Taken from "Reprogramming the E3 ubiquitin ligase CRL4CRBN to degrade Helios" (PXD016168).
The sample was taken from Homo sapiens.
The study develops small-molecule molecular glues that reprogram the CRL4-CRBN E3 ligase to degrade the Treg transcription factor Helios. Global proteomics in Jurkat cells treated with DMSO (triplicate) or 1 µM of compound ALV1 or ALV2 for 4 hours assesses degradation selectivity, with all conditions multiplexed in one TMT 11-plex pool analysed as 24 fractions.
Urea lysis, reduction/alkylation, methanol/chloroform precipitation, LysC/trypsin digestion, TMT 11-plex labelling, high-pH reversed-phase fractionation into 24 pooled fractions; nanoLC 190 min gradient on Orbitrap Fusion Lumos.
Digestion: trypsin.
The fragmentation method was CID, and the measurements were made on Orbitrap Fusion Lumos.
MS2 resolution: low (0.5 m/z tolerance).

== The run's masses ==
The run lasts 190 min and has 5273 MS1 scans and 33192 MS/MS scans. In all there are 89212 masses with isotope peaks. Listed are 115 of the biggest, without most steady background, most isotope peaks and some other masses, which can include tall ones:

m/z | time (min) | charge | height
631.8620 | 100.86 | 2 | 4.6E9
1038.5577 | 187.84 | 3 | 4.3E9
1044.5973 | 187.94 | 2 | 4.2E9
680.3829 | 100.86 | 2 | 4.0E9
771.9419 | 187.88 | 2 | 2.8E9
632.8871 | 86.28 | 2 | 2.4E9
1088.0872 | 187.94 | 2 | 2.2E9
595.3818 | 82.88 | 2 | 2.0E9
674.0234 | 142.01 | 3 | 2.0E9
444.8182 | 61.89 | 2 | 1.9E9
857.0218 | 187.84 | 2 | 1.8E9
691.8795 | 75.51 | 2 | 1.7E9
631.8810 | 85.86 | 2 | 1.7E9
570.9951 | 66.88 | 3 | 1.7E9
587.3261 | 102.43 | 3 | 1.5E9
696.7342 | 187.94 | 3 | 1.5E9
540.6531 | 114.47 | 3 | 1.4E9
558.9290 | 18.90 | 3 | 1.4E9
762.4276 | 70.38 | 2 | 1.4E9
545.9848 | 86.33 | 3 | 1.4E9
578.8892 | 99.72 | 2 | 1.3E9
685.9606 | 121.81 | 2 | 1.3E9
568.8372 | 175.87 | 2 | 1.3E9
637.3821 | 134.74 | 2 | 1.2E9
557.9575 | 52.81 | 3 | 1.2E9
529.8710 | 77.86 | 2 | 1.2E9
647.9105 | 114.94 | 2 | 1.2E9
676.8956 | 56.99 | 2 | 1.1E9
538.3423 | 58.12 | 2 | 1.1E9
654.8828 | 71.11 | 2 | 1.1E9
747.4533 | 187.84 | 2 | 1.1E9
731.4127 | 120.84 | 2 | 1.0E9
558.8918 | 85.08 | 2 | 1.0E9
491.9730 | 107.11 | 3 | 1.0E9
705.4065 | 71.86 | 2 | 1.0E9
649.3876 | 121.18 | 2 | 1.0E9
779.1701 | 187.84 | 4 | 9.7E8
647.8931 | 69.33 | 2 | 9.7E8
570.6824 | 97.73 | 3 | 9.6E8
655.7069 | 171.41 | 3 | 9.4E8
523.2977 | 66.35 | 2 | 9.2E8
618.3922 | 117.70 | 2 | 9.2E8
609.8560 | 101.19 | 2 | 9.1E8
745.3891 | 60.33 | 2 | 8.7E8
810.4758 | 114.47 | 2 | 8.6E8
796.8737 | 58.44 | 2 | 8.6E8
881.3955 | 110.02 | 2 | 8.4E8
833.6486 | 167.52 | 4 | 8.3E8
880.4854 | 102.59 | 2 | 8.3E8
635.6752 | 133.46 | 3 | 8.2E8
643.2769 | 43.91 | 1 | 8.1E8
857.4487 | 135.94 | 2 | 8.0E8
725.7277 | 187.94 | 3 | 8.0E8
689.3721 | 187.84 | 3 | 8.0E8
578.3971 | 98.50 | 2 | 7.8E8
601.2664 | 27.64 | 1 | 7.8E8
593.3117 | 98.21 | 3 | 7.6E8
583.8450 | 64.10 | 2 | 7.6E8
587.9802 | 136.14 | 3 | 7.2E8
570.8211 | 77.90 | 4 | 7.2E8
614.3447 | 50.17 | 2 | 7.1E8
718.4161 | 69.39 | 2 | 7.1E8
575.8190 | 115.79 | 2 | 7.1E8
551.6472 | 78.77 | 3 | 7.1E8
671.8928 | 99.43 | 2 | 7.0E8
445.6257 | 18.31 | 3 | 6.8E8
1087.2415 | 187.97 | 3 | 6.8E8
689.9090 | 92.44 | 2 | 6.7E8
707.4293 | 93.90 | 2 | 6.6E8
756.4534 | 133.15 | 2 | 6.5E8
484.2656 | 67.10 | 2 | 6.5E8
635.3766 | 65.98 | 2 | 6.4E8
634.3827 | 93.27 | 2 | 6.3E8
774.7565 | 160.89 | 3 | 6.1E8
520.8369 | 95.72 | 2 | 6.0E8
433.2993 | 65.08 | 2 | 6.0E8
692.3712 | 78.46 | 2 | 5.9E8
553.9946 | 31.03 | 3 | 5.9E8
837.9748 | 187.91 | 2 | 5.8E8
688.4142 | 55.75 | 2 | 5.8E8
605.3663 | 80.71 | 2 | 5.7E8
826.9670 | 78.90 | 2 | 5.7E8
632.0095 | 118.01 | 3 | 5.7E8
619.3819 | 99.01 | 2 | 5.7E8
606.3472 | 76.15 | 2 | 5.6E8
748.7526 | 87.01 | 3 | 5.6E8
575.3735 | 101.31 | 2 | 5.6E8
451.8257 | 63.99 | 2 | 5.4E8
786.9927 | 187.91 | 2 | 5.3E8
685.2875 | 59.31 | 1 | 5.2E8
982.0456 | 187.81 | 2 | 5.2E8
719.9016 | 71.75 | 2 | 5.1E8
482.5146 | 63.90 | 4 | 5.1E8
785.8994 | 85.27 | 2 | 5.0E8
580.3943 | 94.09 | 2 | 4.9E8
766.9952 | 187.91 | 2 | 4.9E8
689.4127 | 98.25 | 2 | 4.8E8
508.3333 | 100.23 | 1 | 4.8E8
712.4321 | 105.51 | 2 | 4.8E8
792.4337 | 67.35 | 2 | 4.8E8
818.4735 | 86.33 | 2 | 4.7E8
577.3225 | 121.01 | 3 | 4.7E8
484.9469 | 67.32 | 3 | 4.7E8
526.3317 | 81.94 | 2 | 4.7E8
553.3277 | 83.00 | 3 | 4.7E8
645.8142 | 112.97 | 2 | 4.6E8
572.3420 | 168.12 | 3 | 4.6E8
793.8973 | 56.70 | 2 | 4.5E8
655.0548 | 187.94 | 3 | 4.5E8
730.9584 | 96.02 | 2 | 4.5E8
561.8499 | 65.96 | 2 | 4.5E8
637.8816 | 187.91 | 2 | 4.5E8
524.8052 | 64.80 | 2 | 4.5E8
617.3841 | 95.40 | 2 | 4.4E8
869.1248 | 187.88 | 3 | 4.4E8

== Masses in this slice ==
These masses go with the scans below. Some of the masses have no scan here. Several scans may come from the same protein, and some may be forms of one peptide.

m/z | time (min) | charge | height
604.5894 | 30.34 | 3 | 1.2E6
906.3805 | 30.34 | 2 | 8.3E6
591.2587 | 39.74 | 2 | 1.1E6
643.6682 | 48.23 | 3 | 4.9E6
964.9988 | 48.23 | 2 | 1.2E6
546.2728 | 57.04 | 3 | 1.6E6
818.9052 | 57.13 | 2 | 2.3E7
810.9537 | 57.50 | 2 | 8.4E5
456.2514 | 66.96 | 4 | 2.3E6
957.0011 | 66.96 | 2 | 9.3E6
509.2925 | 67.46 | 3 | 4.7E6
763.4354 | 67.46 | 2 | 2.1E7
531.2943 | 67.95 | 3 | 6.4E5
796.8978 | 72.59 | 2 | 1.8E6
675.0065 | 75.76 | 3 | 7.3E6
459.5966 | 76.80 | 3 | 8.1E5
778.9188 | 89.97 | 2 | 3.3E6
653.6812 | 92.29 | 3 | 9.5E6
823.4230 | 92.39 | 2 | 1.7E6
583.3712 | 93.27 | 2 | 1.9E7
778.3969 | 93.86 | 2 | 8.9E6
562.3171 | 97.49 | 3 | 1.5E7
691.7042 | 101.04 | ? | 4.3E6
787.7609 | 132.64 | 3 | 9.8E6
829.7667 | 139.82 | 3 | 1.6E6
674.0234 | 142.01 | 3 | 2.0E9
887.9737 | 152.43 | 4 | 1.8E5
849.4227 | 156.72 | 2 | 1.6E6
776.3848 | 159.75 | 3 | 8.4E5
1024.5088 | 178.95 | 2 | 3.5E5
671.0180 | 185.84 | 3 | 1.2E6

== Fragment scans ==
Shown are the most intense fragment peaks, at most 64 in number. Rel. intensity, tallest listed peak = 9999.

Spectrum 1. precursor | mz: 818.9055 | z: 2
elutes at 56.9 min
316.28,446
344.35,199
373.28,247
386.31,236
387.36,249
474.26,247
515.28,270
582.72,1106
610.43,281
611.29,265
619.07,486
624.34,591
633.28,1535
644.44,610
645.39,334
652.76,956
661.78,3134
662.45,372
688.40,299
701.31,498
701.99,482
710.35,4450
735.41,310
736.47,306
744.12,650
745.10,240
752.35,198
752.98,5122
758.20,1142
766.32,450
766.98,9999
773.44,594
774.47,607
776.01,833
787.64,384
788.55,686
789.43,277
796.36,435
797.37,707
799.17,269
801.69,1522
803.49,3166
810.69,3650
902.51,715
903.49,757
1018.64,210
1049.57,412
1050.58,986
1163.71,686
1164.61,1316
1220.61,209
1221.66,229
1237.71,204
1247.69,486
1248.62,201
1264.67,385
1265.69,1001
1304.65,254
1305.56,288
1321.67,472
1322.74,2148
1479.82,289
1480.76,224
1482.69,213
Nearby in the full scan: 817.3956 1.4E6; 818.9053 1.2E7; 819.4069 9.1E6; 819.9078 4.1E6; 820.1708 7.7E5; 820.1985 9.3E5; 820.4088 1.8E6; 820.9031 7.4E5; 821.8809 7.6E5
Call: [+229.1629]-REEEEFNTGPLS (99%)
Annotated peaks: y3+ = 316.28; y4+ = 373.28; b1+ = 386.31; y5+ = 474.26; b2+ = 515.28; b7++ = 582.72; b8++ = 633.28; b3+ = 644.44; b3+ isotope = 645.39; b9++ = 661.78; y7+ = 735.41; b4+ = 773.44; b5+ = 902.51; b6+ = 1049.57; b7+ = 1163.71; b8-NH3+ = 1247.69; b8-NH3+ isotope = 1248.62; b8+ = 1264.67; b9-NH3+ = 1304.65; b9+ = 1321.67

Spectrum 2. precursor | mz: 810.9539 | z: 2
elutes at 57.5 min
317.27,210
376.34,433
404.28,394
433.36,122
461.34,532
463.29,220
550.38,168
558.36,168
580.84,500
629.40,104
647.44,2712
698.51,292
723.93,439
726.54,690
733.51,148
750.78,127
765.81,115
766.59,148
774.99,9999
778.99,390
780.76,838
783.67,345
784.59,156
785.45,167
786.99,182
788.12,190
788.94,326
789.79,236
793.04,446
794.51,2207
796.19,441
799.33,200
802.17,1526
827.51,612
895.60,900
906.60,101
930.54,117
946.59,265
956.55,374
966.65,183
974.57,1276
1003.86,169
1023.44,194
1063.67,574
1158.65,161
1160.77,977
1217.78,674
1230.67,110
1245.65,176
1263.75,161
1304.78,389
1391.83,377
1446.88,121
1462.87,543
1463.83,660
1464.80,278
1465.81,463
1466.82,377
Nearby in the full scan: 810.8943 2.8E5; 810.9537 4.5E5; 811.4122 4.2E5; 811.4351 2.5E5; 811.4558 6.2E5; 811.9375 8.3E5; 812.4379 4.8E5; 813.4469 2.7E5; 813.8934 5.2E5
Call: [+229.1629]-SSGPPATFPSSK[+229.1629] (99%)
Annotated peaks: b1+ = 317.27; b2+ = 404.28; a3+ = 433.36; b3+ = 461.34; y2+ = 463.29; y3+ = 550.38; b4+ = 558.36; y9++ = 580.84; y4+ = 647.44; a6+ = 698.51; b6+ = 726.54; y5+ = 794.51; parent-H2O++ = 802.17; b7+ = 827.51; y6+ = 895.60; a8+ = 946.59; b8-H2O+ = 956.55; b8+ = 974.57; y8+ = 1063.67; b10+ = 1158.65; y9+ = 1160.77; y10+ = 1217.78; b11+ = 1245.65; y11+ = 1304.78

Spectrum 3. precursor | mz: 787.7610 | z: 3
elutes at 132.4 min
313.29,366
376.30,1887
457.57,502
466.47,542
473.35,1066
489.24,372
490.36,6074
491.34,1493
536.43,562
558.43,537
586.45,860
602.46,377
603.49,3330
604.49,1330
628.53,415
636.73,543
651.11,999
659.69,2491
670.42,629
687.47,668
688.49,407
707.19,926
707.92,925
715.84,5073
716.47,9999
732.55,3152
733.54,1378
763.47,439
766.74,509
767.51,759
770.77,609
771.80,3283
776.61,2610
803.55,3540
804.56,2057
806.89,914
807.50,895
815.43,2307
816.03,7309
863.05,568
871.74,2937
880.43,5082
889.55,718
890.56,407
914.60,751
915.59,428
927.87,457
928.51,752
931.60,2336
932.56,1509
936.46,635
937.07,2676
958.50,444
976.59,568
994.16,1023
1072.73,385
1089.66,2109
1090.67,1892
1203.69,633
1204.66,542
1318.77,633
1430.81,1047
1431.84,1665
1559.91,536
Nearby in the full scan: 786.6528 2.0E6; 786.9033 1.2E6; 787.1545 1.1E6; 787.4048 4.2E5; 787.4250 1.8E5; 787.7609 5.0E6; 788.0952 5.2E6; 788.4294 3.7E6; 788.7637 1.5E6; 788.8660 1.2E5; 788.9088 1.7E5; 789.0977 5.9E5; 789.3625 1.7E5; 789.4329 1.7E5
Call: [+229.1629]-SLQESDSINNLQAELNK[+229.1629] (99%)
Annotated peaks: y1+ = 376.30; y6++ = 466.47; y2-NH3+ = 473.35; y2+ = 490.36; y2+ isotope = 491.34; b8-H2O++ = 536.43; b3+ = 558.43; y3-NH3+ = 586.45; b9++ = 602.46; y3+ = 603.49; y3+ isotope = 604.49; b10++ = 659.69; b4-NH3+ = 670.42; b4+ = 687.47; b11-H2O++ = 707.19; b11++ = 715.84; y4+ = 732.55; y4+ isotope = 733.54; y5+ = 803.55; y5+ isotope = 804.56; b13++ = 815.43; b14++ = 880.43; b6+ = 889.55; b6+ isotope = 890.56; y6-NH3+ = 914.60; y6-NH3+ isotope = 915.59; y6+ = 931.60; y6+ isotope = 932.56; b15++ = 936.46; b7-H2O+ = 958.50; b7+ = 976.59; b8+ = 1089.66; b9+ = 1203.69; b9+ isotope = 1204.66; b11+ = 1430.81

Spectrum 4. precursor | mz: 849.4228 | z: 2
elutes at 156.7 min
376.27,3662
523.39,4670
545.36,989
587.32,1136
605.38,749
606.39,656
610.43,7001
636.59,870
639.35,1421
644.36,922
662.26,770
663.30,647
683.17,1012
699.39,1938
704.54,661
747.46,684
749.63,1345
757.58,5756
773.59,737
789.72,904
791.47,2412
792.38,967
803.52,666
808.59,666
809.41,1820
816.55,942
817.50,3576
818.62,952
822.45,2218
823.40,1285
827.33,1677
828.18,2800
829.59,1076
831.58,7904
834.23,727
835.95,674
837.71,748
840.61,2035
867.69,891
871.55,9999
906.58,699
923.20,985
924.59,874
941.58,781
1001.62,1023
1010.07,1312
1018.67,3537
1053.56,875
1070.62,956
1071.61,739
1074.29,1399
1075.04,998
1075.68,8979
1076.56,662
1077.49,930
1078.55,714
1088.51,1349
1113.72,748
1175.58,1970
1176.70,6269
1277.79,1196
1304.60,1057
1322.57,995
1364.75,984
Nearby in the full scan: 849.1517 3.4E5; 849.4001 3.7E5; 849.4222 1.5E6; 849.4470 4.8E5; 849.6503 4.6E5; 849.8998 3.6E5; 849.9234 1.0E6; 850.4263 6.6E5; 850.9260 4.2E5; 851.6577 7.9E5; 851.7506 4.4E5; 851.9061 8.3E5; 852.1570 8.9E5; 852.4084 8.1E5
Call: FGESTTGFNFSFK[+229.1629] (99%)
Annotated peaks: y1+ = 376.27; y2+ = 523.39; b6-H2O+ = 605.38; y3+ = 610.43; y9++ = 639.35; b7-H2O+ = 662.26; y10++ = 683.17; y11++ = 747.46; y4+ = 757.58; b8-H2O+ = 809.41; b8+ = 827.33; parent-H2O++ = 840.61; y5+ = 871.55; b9+ = 941.58; y6-NH3+ = 1001.62; y6+ = 1018.67; y7+ = 1075.68; y7+ isotope = 1076.56; b10+ = 1088.51; b11+ = 1175.58; y8+ = 1176.70; y9+ = 1277.79; b12-H2O+ = 1304.60; b12+ = 1322.57; y10+ = 1364.75

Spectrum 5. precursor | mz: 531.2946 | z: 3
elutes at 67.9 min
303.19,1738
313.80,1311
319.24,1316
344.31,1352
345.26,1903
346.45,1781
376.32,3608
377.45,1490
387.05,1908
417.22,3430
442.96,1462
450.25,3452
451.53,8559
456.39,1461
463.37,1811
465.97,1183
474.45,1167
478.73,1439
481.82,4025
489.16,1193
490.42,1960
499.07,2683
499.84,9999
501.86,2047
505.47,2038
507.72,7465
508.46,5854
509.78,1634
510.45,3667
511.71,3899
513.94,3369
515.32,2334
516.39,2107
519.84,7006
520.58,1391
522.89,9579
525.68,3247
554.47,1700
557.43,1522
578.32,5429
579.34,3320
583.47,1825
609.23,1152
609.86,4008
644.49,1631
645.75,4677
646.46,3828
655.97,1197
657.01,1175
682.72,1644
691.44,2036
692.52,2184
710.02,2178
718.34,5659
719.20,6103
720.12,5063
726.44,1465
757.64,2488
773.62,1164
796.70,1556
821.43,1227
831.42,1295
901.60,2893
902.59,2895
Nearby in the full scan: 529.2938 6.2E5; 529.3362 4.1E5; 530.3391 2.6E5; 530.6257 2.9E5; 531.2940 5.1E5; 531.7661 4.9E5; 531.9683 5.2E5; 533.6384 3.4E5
Call: [+229.1629]-LLTSQELQM[+15.9949]QR (90%)
Annotated peaks: y2+ = 303.19; b5++ = 387.05; y3+ = 450.25; b6++ = 451.53; b2+ = 456.39; b7++ = 507.72; parent-H2O+++ = 525.68; b3+ = 557.43; y4+ = 578.32; b4+ = 644.49; b9++ = 645.75; y5+ = 691.44; b6+ = 901.60

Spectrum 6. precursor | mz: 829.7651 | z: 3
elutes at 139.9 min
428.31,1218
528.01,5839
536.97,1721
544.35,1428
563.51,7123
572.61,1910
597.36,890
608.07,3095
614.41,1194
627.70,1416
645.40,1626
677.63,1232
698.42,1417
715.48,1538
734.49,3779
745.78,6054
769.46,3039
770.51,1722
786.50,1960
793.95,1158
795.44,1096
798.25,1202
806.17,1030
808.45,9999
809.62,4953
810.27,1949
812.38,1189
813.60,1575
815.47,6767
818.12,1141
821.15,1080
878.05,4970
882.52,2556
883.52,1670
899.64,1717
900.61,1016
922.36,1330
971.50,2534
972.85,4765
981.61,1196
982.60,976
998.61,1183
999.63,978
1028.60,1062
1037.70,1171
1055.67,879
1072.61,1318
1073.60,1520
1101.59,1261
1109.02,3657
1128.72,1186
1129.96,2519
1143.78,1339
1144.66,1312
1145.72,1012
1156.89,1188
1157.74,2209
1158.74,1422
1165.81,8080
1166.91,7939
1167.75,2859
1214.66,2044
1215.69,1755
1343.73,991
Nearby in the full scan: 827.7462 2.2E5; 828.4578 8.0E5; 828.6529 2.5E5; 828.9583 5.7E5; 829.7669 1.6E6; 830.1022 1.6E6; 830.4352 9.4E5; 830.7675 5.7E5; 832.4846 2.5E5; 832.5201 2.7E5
Call: [+229.1629]-GQETYYTAAQFVIATGERPR (99%)
Annotated peaks: y3+ = 428.31; b3+ = 544.35; y5-NH3+ = 597.36; b9++ = 608.07; y5+ = 614.41; b4+ = 645.40; y6-NH3+ = 698.42; y6+ = 715.48; y19+++ = 734.49; b11++ = 745.78; y7+ = 786.50; b5+ = 808.45; b5+ isotope = 809.62; b14-H2O++ = 878.05; y8-NH3+ = 882.52; y8-NH3+ isotope = 883.52; y8+ = 899.64; y8+ isotope = 900.61; y16++ = 922.36; b6+ = 971.50; y17++ = 972.85; y9-NH3+ = 981.61; y9+ = 998.61; b7+ = 1072.61; b18++ = 1109.02; b8+ = 1143.78; b9+ = 1214.66; b9+ isotope = 1215.69

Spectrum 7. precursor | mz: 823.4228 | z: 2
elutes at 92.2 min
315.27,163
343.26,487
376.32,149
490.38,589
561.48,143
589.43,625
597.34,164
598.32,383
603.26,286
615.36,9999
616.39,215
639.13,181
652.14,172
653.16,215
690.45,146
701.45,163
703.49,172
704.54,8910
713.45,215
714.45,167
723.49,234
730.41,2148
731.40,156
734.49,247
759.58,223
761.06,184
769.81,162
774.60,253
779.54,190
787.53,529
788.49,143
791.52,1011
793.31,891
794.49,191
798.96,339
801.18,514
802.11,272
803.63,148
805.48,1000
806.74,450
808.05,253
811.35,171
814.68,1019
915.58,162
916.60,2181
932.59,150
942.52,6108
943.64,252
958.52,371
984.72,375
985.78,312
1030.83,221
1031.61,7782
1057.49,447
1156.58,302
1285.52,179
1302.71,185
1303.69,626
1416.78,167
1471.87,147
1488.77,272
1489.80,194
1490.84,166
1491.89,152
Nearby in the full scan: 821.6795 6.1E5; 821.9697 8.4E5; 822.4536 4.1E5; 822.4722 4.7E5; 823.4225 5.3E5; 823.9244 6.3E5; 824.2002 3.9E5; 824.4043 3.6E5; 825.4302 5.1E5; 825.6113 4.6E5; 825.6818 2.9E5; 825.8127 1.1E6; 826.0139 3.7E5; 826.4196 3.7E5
Call: [+229.1629]-LFVDPDDPTQNR (99%)
Annotated peaks: b1+ = 343.26; b2+ = 490.38; b3+ = 589.43; y5-NH3+ = 598.32; y5+ = 615.36; y5+ isotope = 616.39; b4+ = 704.54; y6-NH3+ = 713.45; y6+ = 730.41; y6+ isotope = 731.40; parent-H2O++ = 814.68; b6+ = 916.60; y8+ = 942.52; y8+ isotope = 943.64; b7+ = 1031.61; y9+ = 1057.49; y10+ = 1156.58; y11+ = 1303.69

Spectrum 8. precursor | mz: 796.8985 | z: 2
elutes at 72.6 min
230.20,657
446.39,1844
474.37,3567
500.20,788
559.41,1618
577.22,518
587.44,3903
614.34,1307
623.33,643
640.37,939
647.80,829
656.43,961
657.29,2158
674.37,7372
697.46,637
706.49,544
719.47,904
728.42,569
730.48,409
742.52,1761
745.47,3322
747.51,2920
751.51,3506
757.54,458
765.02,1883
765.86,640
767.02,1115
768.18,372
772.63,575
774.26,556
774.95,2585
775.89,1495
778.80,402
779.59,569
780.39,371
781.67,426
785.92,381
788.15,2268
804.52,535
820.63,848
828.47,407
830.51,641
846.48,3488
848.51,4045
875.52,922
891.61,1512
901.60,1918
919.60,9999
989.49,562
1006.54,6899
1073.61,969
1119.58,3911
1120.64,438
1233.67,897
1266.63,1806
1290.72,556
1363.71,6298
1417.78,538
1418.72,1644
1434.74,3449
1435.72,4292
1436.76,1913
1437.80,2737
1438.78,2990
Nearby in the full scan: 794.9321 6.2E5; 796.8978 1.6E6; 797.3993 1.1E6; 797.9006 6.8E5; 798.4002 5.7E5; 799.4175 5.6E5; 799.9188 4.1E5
Call: [+229.1629]-PFLC[+57.0215]TAPGC[+57.0215]GQR (99%)
Annotated peaks: a2+ = 446.39; b2+ = 474.37; a3+ = 559.41; y5+ = 577.22; b3+ = 587.44; y6-NH3+ = 657.29; y6+ = 674.37; a4+ = 719.47; y7-NH3+ = 728.42; b4-NH3+ = 730.48; y7+ = 745.47; b4+ = 747.51; parent-H2O++ = 788.15; a5+ = 820.63; y8-H2O+ = 828.47; b5-H2O+ = 830.51; y8+ = 846.48; b5+ = 848.51; a6+ = 891.61; b6-H2O+ = 901.60; b6+ = 919.60; y9-NH3+ = 989.49; y9+ = 1006.54; b8+ = 1073.61; y10+ = 1119.58; y10+ isotope = 1120.64; b9+ = 1233.67; y11+ = 1266.63; b10+ = 1290.72; b11+ = 1418.72

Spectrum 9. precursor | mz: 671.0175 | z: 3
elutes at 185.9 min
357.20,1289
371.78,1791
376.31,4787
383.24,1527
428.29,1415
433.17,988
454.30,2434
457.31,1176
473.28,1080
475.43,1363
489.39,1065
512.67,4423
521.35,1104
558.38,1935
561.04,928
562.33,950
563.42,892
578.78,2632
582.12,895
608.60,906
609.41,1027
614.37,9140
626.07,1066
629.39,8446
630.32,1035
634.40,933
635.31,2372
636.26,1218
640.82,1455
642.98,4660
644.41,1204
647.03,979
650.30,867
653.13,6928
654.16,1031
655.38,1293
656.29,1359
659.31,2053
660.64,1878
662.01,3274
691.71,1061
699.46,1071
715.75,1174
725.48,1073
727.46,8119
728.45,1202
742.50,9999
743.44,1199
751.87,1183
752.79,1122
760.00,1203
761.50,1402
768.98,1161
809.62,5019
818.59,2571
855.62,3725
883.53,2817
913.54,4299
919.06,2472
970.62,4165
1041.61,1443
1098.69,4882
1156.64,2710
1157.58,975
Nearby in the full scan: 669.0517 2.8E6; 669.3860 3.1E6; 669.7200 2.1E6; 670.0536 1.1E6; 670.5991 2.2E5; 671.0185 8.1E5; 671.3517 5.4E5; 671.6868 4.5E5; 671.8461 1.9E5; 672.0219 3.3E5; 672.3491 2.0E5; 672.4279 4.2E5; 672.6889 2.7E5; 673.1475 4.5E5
Call: [+229.1629]-DGGVAIIDQWIC[+57.0215]AHAR (99%)
Annotated peaks: y3+ = 383.24; y4+ = 454.30; y7++ = 457.31; y8++ = 521.35; b4+ = 558.38; y9++ = 578.78; y5+ = 614.37; b5+ = 629.39; b5+ isotope = 630.32; y10++ = 635.31; b10++ = 642.98; b11++ = 699.46; y6+ = 727.46; y6+ isotope = 728.45; b6+ = 742.50; b6+ isotope = 743.44; b7+ = 855.62; b14++ = 883.53; y7+ = 913.54; b15++ = 919.06; b8+ = 970.62; y8+ = 1041.61; b9+ = 1098.69; y9+ = 1156.64; y9+ isotope = 1157.58

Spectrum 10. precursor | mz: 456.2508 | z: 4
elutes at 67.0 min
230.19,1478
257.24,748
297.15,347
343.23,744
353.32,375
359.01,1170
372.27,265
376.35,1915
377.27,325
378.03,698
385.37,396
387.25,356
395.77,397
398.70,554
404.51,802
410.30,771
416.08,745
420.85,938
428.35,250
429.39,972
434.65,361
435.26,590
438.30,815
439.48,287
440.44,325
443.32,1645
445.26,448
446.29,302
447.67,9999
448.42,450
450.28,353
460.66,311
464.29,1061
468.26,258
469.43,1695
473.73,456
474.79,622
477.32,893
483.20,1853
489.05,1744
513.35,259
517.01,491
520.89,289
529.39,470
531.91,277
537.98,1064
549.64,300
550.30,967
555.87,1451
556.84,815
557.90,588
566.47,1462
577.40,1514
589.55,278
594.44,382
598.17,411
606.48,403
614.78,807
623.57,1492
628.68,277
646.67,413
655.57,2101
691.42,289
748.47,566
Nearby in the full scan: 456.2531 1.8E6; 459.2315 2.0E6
Call: [+229.1629]-FSINGHFYNHK[+229.1629] (99%)
Annotated peaks: y1+ = 376.35; b6++ = 443.32; b2+ = 464.29; y5++ = 469.43; y2+ = 513.35; y6++ = 537.98; y7++ = 566.47; b3+ = 577.40; y8++ = 623.57; b9++ = 655.57; b4+ = 691.42; b5+ = 748.47

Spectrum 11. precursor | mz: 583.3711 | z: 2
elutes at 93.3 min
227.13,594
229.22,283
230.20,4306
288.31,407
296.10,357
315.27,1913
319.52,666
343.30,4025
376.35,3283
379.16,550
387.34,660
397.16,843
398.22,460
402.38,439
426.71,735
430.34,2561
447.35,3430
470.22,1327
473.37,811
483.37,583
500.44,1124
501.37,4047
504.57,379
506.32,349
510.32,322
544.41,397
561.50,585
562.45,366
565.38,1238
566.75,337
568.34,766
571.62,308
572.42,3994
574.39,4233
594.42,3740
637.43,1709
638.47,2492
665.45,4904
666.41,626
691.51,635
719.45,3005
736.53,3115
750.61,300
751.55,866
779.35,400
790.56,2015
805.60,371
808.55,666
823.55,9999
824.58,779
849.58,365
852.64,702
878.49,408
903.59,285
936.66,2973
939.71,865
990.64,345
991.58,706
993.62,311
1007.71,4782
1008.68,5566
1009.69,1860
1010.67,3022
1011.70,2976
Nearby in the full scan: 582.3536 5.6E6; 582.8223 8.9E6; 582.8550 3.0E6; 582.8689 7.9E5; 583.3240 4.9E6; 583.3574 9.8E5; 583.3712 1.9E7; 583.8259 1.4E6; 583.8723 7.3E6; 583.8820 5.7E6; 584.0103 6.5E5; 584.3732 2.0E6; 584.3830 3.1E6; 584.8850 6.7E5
Call: [+229.1629]-LSAAFAK[+229.1629] (99%)
Annotated peaks: a1+ = 315.27; b1+ = 343.30; y1+ = 376.35; a2+ = 402.38; b2+ = 430.34; y2+ = 447.35; a3+ = 473.37; b3-H2O+ = 483.37; b3+ = 501.37; a4+ = 544.41; b4+ = 572.42; parent-H2O++ = 574.39; y3+ = 594.42; y4+ = 665.45; y4+ isotope = 666.41; a5+ = 691.51; b5+ = 719.45; y5+ = 736.53; b6+ = 790.56; y6-H2O+ = 805.60; y6+ = 823.55; y6+ isotope = 824.58

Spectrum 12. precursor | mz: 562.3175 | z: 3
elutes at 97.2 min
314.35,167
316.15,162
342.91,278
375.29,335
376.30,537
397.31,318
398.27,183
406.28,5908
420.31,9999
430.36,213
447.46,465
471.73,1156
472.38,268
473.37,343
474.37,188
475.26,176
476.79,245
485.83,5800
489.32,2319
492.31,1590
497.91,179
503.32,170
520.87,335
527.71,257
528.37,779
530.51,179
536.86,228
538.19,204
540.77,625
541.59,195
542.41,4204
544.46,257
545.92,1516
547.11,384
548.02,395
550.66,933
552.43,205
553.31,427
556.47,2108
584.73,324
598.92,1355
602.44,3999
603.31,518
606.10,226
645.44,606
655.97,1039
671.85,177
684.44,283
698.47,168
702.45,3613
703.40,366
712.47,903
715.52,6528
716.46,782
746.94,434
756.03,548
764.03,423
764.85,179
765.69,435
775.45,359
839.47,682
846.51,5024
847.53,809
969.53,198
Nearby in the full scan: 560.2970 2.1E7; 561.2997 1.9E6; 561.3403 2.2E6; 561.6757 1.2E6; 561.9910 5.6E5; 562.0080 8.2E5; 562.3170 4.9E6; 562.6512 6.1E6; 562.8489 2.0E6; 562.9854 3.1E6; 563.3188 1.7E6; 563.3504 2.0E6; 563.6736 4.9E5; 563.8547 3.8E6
Call: [+229.1629]-LSQSGHMLLNLSR (99%)
Annotated peaks: y3+ = 375.29; b6++ = 420.31; b2+ = 430.36; b7++ = 485.83; y4+ = 489.32; y8++ = 492.31; y9++ = 520.87; b8++ = 542.41; parent-H2O+++ = 556.47; b9++ = 598.92; y5+ = 602.44; y5+ isotope = 603.31; b4+ = 645.44; b10++ = 655.97; b5-H2O+ = 684.44; b5+ = 702.45; b11++ = 712.47; y6+ = 715.52; y6+ isotope = 716.46; b12++ = 756.03; b6+ = 839.47; y7+ = 846.51; y7+ isotope = 847.53

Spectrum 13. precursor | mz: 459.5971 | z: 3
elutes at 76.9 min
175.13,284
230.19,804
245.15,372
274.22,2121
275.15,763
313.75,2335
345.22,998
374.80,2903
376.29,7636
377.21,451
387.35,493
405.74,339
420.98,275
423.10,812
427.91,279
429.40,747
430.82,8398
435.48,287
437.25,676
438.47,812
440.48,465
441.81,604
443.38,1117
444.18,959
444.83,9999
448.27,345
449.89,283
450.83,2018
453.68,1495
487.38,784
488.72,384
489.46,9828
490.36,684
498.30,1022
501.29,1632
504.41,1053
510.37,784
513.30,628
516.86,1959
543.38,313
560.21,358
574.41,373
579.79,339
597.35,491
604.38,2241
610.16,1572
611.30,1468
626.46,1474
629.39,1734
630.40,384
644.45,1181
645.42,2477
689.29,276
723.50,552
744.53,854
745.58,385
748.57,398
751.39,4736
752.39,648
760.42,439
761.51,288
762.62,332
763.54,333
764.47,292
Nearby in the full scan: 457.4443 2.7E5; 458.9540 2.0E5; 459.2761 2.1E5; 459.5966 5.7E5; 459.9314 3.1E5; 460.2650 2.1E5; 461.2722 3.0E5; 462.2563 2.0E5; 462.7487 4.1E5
Call: [+229.1629]-DVC[+57.0215]FHLK[+229.1629] (99%)
Annotated peaks: y3++ = 313.75; b1+ = 345.22; y1+ = 376.29; y1+ isotope = 377.21; y4++ = 387.35; b5++ = 444.83; parent-H2O+++ = 453.68; y2+ = 489.46; y2+ isotope = 490.36; b6++ = 501.29; y6++ = 516.86; b3+ = 604.38; y3+ = 626.46; b4+ = 751.39; b4+ isotope = 752.39

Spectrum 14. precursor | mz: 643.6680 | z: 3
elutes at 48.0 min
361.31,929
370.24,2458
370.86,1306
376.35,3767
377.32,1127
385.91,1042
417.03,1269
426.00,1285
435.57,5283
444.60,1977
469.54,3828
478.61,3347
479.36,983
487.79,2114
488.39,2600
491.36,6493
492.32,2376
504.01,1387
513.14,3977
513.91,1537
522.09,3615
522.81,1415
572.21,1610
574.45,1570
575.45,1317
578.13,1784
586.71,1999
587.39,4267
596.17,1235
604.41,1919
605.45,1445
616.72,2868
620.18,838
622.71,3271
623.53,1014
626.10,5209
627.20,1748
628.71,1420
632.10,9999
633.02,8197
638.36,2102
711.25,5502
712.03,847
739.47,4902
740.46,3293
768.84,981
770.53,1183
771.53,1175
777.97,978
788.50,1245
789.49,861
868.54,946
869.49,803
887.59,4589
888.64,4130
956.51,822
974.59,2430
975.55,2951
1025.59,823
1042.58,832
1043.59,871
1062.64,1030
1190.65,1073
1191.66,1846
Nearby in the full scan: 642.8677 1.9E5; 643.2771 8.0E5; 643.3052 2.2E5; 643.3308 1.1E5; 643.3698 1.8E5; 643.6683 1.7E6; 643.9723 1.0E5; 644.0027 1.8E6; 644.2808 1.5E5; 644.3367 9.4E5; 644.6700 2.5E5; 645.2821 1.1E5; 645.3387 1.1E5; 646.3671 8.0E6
Call: [+229.1629]-SISSPSVSSETM[+15.9949]DK[+229.1629] (99%)
Annotated peaks: y4++ = 370.24; y1+ = 376.35; y1+ isotope = 377.32; b7-H2O++ = 435.57; b7++ = 444.60; b8++ = 487.79; y2+ = 491.36; y2+ isotope = 492.32; y7++ = 522.09; b10++ = 596.17; b4+ = 604.41; y3+ = 638.36; y4+ = 739.47; b6-H2O+ = 770.53; b6+ = 788.50; y5+ = 868.54; b7+ = 887.59; b8+ = 974.59; y7+ = 1042.58; b9-H2O+ = 1043.59; b10+ = 1190.65

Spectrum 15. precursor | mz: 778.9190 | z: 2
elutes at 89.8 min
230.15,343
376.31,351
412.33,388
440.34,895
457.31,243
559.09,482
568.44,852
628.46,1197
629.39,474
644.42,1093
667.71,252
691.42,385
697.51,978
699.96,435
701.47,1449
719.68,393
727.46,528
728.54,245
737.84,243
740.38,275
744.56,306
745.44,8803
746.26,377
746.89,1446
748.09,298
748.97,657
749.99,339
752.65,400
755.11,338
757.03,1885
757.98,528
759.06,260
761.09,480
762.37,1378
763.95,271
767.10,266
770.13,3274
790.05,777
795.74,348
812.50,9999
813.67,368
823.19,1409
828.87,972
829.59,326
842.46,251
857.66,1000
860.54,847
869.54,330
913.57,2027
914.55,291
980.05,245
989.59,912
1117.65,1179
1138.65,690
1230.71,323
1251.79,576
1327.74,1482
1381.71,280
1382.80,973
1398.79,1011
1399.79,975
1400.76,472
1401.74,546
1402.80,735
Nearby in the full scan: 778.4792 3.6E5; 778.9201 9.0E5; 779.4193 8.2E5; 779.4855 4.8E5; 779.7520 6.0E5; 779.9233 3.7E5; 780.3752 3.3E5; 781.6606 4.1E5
Call: [+229.1629]-PLQEDTPQLMR (99%)
Annotated peaks: a2+ = 412.33; b2+ = 440.34; b3+ = 568.44; y5+ = 644.42; b4+ = 697.51; y6-H2O+ = 727.46; y6+ = 745.44; y6+ isotope = 746.26; parent-H2O++ = 770.13; b5+ = 812.50; b5+ isotope = 813.67; y7-H2O+ = 842.46; y7+ = 860.54; b6+ = 913.57; b6+ isotope = 914.55; y8+ = 989.59; y9+ = 1117.65; b8+ = 1138.65; y10+ = 1230.71; b9+ = 1251.79; b10+ = 1382.80

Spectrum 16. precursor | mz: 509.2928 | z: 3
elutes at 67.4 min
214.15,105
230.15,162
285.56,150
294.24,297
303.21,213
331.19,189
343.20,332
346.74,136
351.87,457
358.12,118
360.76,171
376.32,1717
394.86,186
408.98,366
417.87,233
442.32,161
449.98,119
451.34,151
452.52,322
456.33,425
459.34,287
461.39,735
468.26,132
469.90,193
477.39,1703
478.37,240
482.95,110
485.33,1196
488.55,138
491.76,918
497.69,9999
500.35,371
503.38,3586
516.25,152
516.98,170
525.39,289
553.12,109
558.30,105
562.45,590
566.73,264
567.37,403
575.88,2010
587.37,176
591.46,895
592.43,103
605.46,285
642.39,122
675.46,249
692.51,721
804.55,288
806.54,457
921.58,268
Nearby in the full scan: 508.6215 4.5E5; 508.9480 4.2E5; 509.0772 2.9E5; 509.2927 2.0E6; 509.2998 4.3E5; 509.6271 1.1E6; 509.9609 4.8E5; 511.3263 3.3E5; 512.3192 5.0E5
Call: [+229.1629]-TFLTNDQTK[+229.1629] (99%)
Annotated peaks: y4-H2O++ = 351.87; y1+ = 376.32; y5-H2O++ = 408.98; y5++ = 417.87; y2+ = 477.39; b2+ = 478.37; parent-H2O+++ = 503.38; b8++ = 575.88; b3+ = 591.46; b3+ isotope = 592.43; y3+ = 605.46; b4+ = 692.51; b5+ = 806.54; b6+ = 921.58

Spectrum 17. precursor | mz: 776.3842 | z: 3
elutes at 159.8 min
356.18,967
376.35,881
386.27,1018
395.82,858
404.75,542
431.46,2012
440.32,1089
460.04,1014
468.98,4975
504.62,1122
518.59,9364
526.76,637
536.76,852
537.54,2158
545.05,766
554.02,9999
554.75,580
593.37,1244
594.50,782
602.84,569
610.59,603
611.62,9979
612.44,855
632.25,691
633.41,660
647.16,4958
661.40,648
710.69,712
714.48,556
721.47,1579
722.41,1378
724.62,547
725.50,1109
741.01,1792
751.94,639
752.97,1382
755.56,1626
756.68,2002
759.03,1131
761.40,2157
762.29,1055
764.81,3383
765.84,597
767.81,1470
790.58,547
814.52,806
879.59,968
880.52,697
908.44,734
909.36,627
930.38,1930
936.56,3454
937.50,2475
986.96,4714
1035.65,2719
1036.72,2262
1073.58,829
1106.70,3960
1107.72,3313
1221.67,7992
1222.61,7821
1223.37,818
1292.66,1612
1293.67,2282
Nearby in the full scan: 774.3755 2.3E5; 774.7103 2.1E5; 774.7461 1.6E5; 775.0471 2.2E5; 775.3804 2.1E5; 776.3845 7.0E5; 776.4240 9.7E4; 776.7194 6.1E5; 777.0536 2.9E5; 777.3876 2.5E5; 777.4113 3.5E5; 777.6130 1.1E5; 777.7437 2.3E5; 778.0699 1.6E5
Call: [+229.1629]-SLYQSAGVAPESFEYIEAH (99%)
Annotated peaks: y3+ = 356.18; b5++ = 404.75; b6++ = 440.32; b7++ = 468.98; b8++ = 518.59; b9-H2O++ = 545.05; b9++ = 554.02; b3+ = 593.37; y10++ = 611.62; y5+ = 632.25; y11++ = 647.16; b12++ = 710.69; b4+ = 721.47; y6+ = 761.40; y6+ isotope = 762.29; b5-H2O+ = 790.58; b6+ = 879.59; b6+ isotope = 880.52; y7+ = 908.44; b15++ = 930.38; b7+ = 936.56; b7+ isotope = 937.50; b16++ = 986.96; b8+ = 1035.65; b8+ isotope = 1036.72; b9+ = 1106.70; b9+ isotope = 1107.72; y10+ = 1221.67; y11+ = 1292.66

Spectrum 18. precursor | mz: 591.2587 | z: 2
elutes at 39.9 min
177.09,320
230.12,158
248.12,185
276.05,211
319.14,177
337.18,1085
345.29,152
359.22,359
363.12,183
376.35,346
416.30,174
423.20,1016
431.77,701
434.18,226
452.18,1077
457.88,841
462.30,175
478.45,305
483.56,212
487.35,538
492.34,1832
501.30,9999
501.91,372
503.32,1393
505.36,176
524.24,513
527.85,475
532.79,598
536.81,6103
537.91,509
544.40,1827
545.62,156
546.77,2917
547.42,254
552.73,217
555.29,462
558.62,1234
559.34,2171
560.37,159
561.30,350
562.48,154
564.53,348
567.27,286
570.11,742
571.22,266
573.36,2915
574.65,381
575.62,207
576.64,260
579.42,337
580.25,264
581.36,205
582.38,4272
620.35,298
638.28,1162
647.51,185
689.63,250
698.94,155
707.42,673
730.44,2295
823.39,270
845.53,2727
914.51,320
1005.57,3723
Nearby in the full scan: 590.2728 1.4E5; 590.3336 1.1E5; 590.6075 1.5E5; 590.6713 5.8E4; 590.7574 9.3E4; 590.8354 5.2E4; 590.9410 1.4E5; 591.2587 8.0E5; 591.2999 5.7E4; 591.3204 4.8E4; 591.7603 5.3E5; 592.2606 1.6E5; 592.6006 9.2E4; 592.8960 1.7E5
Call: [+229.1629]-EGQWDC[+57.0215]SA (99%)
Annotated peaks: y2+ = 177.09; y3+ = 337.18; b1+ = 359.22; b2+ = 416.30; y4-H2O+ = 434.18; y4+ = 452.18; b3+ = 544.40; parent-H2O++ = 582.38; y5-H2O+ = 620.35; y5+ = 638.28; b4+ = 730.44; y7+ = 823.39; b5+ = 845.53; b6+ = 1005.57

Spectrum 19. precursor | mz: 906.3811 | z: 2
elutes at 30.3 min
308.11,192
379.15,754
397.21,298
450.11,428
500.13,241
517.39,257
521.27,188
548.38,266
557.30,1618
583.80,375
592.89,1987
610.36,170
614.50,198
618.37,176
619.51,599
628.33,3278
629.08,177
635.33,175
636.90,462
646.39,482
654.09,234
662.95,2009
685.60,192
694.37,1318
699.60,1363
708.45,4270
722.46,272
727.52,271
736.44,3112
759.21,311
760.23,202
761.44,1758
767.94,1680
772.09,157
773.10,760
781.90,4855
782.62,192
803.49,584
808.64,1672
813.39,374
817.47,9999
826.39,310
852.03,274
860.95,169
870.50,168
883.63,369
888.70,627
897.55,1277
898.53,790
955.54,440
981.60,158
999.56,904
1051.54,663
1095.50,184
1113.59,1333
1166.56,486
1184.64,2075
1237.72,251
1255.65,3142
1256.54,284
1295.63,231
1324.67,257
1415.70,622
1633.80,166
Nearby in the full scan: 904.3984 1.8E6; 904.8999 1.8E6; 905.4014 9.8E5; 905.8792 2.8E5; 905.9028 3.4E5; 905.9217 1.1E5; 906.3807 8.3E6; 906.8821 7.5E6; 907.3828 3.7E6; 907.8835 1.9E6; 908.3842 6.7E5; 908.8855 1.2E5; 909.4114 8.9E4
Call: [+229.1629]-ASEEDHTNAAC[+57.0215]FAC[+57.0215] (99%)
Annotated peaks: y3-H2O+ = 379.15; y3+ = 397.21; b3+ = 517.39; y4+ = 557.30; y10++ = 583.80; b9++ = 592.89; y5+ = 628.33; b4+ = 646.39; b11-H2O++ or y6+ = 699.60; b11++ = 708.45; b5+ = 761.44; b12++ = 781.90; b13-H2O++ = 808.64; y7+ = 813.39; b13++ = 817.47; parent-H2O++ = 897.55; b6+ = 898.53; b7-H2O+ = 981.60; b7+ = 999.56; y9+ = 1051.54; b8+ = 1113.59; b9+ = 1184.64; b10-H2O+ = 1237.72; b10+ = 1255.65; b10+ isotope = 1256.54; y11+ = 1295.63; b11+ = 1415.70; b13+ = 1633.80

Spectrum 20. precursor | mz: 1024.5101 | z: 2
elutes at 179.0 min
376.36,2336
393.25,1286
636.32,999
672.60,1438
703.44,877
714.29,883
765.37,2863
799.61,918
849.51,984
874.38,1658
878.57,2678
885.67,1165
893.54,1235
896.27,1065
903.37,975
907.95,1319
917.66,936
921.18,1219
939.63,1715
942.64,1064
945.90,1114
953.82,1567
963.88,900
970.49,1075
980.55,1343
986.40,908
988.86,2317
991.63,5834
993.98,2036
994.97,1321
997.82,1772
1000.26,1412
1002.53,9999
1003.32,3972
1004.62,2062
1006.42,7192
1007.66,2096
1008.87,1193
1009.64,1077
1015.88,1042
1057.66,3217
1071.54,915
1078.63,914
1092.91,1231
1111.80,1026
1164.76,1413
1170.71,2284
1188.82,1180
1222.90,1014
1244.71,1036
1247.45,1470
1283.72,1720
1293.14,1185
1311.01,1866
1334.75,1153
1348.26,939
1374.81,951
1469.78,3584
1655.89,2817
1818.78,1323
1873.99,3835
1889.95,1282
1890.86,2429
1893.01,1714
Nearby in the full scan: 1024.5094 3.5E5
Call: [+229.1629]-YWGEIISQQYNFDR (99%)
Annotated peaks: b1+ = 393.25; b3+ = 636.32; y5+ = 714.29; b4+ = 765.37; b5+ = 878.57; y7+ = 970.49; b6+ = 991.63; parent-H2O++ = 1015.88; y8+ = 1057.66; b7+ = 1078.63; y9+ = 1170.71; y10+ = 1283.72; b9+ = 1334.75; y12+ = 1469.78; y13+ = 1655.89; b13+ = 1873.99

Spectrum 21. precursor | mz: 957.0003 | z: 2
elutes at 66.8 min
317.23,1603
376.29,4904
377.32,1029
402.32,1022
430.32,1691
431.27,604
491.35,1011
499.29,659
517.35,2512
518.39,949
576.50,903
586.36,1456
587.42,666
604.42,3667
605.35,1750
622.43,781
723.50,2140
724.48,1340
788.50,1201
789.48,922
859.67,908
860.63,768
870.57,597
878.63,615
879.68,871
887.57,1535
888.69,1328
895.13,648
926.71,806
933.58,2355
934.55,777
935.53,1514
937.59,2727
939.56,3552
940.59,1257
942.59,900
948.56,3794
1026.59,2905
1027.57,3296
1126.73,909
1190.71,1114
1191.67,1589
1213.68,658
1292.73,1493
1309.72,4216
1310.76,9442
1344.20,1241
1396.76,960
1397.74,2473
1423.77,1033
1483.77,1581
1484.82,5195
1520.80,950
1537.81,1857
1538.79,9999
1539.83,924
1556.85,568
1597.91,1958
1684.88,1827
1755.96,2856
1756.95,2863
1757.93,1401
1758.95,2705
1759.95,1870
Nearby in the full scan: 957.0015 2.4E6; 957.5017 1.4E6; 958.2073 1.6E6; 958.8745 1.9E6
Relative to scan 14, the neutral mass is about 16.00 Da lighter. The peaks in common include that scan's b4+, b6+, b7+, b10+, y1+ and y2+. Shifted by that mass: that scan's y3+ to 622.43, y4+ to 723.50, y7+ to 1026.59.
Call: [+229.1629]-SISSPSVSSETMDK[+229.1629] (99%)
Annotated peaks: b1+ = 317.23; y1+ = 376.29; y1+ isotope = 377.32; a2+ = 402.32; b2+ = 430.32; b2+ isotope = 431.27; y2+ = 491.35; b3-H2O+ = 499.29; b3+ = 517.35; b3+ isotope = 518.39; a4+ = 576.50; b4-H2O+ = 586.36; b4+ = 604.42; y3+ = 622.43; y4+ = 723.50; b6+ = 788.50; b7-NH3+ = 870.57; b7+ = 887.57; y6+ = 939.56; y6+ isotope = 940.59; y7+ = 1026.59; b10+ = 1190.71; y10-NH3+ = 1292.73; y10+ = 1309.72; y11+ = 1396.76; y12+ = 1483.77; b13+ = 1537.81

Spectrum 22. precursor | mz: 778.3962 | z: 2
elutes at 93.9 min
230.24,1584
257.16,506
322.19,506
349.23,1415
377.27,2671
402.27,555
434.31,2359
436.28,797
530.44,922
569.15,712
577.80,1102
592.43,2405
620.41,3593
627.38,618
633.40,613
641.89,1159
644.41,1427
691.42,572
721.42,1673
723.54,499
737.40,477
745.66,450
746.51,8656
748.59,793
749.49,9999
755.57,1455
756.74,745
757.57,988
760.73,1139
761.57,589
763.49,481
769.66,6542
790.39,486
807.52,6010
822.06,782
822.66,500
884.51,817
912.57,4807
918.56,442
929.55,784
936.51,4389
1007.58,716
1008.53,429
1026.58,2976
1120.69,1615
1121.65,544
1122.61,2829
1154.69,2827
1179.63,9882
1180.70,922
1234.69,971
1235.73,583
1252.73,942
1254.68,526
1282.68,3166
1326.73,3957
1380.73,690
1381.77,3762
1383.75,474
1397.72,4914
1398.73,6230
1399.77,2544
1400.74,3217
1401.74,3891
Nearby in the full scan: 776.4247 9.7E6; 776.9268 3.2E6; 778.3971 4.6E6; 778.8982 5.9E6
Call: [+229.1629]-FGWEYNQQVR (99%)
Annotated peaks: y2-NH3+ = 257.16; a1+ = 349.23; b1+ = 377.27; y3+ = 402.27; b2+ = 434.31; y4+ = 530.44; a3+ = 592.43; b3+ = 620.41; y5-NH3+ = 627.38; y5+ = 644.41; a4+ = 721.42; b4+ = 749.49; parent-H2O++ = 769.66; y6-NH3+ = 790.39; y6+ = 807.52; a5+ = 884.51; b5+ = 912.57; y7-H2O+ = 918.56; y7+ = 936.51; b6+ = 1026.58; y8+ = 1122.61; b7+ = 1154.69; y9+ = 1179.63; y9+ isotope = 1180.70; a8+ = 1254.68; b8+ = 1282.68; b9+ = 1381.77

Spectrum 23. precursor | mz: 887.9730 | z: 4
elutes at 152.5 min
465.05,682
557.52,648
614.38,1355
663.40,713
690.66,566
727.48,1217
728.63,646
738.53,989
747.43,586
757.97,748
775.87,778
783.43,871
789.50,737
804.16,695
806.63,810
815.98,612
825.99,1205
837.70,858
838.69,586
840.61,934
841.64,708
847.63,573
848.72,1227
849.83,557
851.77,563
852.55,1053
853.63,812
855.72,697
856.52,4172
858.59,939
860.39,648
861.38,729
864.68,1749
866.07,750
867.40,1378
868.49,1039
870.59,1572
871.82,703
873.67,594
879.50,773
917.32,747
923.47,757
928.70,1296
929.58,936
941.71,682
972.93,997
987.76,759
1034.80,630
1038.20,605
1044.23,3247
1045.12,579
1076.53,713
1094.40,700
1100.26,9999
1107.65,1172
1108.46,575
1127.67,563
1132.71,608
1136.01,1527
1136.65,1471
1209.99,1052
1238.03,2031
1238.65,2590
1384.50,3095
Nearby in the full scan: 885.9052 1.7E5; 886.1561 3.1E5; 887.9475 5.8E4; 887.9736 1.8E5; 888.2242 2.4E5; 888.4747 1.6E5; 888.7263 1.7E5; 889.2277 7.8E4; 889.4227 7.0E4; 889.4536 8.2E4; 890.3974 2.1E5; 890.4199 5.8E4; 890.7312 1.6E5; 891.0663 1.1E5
Call: [+229.1629]-GGNVGINSFGFGGSNVHIILRPNTQPPPAPAPH (98%)
Annotated peaks: b4+ = 557.52; b5+ = 614.38; b6+ = 727.48; b6+ isotope = 728.63; y8+ = 783.43; y23+++ = 806.63; b16++ = 847.63; y17++ or b8+ = 928.70; b18++ = 972.93; b10+ = 1132.71; y22++ = 1136.01; y24++ = 1238.03

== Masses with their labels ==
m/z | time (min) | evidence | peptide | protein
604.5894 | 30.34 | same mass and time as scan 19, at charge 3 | [+229.1629]-ASEEDHTNAAC[+57.0215]FAC[+57.0215] | CASP7
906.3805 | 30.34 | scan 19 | [+229.1629]-ASEEDHTNAAC[+57.0215]FAC[+57.0215] | CASP7
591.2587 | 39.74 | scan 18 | [+229.1629]-EGQWDC[+57.0215]SA | RANBP2
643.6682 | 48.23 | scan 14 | [+229.1629]-SISSPSVSSETM[+15.9949]DK[+229.1629] | RANBP2
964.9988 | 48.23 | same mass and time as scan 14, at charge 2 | [+229.1629]-SISSPSVSSETM[+15.9949]DK[+229.1629] | RANBP2
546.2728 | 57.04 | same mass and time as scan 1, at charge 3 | [+229.1629]-REEEEFNTGPLS | SNRPD2
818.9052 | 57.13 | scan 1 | [+229.1629]-REEEEFNTGPLS | SNRPD2
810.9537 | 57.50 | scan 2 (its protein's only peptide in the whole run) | [+229.1629]-SSGPPATFPSSK[+229.1629] | OGDHL (rests on one peptide)
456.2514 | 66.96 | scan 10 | [+229.1629]-FSINGHFYNHK[+229.1629] | RASSF2 (or a close relative)
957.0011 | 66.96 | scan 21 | [+229.1629]-SISSPSVSSETMDK[+229.1629] | RANBP2
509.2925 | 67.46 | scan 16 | [+229.1629]-TFLTNDQTK[+229.1629] | RANBP2 (or a close relative)
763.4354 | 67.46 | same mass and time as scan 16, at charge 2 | [+229.1629]-TFLTNDQTK[+229.1629] | RANBP2 (or a close relative)
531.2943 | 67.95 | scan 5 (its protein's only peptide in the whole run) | [+229.1629]-LLTSQELQM[+15.9949]QR | SETX (rests on one peptide)
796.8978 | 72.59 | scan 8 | [+229.1629]-PFLC[+57.0215]TAPGC[+57.0215]GQR | ATF2
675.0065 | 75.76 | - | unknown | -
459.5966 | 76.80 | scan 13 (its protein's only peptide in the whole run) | [+229.1629]-DVC[+57.0215]FHLK[+229.1629] | TUBGCP6 (rests on one peptide)
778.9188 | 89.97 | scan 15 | [+229.1629]-PLQEDTPQLMR | RASSF2
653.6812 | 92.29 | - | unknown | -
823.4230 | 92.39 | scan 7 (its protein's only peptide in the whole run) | [+229.1629]-LFVDPDDPTQNR | TMIGD2 (rests on one peptide)
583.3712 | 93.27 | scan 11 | [+229.1629]-LSAAFAK[+229.1629] | CDK5RAP2
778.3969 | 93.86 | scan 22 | [+229.1629]-FGWEYNQQVR | TXNRD3
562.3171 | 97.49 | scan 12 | [+229.1629]-LSQSGHMLLNLSR | RANBP2 (or a close relative)
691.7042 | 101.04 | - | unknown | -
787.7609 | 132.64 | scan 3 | [+229.1629]-SLQESDSINNLQAELNK[+229.1629] | CDK5RAP2
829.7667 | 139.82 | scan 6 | [+229.1629]-GQETYYTAAQFVIATGERPR | TXNRD3
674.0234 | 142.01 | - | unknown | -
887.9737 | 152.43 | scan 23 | [+229.1629]-GGNVGINSFGFGGSNVHIILRPNTQPPPAPAPH | FASN
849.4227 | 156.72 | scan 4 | FGESTTGFNFSFK[+229.1629] | RANBP2
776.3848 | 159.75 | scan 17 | [+229.1629]-SLYQSAGVAPESFEYIEAH | FASN
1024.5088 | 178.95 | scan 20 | [+229.1629]-YWGEIISQQYNFDR | IDE
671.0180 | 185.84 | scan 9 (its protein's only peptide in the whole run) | [+229.1629]-DGGVAIIDQWIC[+57.0215]AHAR | POFUT2 (rests on one peptide)

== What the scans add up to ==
- Scans 3 and 11: 2 peptides of CDK5 regulatory subunit-associated protein 2 (CDK5RAP2, Q96SN8). These scans cover residues 344-350 and 570-586 of its 1893 residues.
- Scans 4, 12, 14, 16, 18 and 21: 5 peptides of E3 SUMO-protein ligase RanBP2 (RANBP2, P49792). These scans cover residues 351-363, 1480-1487, 2182-2190, 2260-2272 and 2802-2815 of its 3224 residues. 2 of the peptides could also come from a close relative.
- Scans 6 and 22: 2 peptides of Thioredoxin reductase 3 (TXNRD3, Q86VQ6). These scans cover residues 230-239 and 291-310 of its 643 residues.
- Scans 10 and 15: 2 peptides of Ras association domain-containing protein 2 (RASSF2, P50749). These scans cover residues 132-142 and 169-179 of its 326 residues. 1 of the peptides could also come from a close relative.
- Scans 17 and 23: 2 peptides of Fatty acid synthase (FASN, P49327). These scans cover residues 275-293 and 385-417 of its 2511 residues.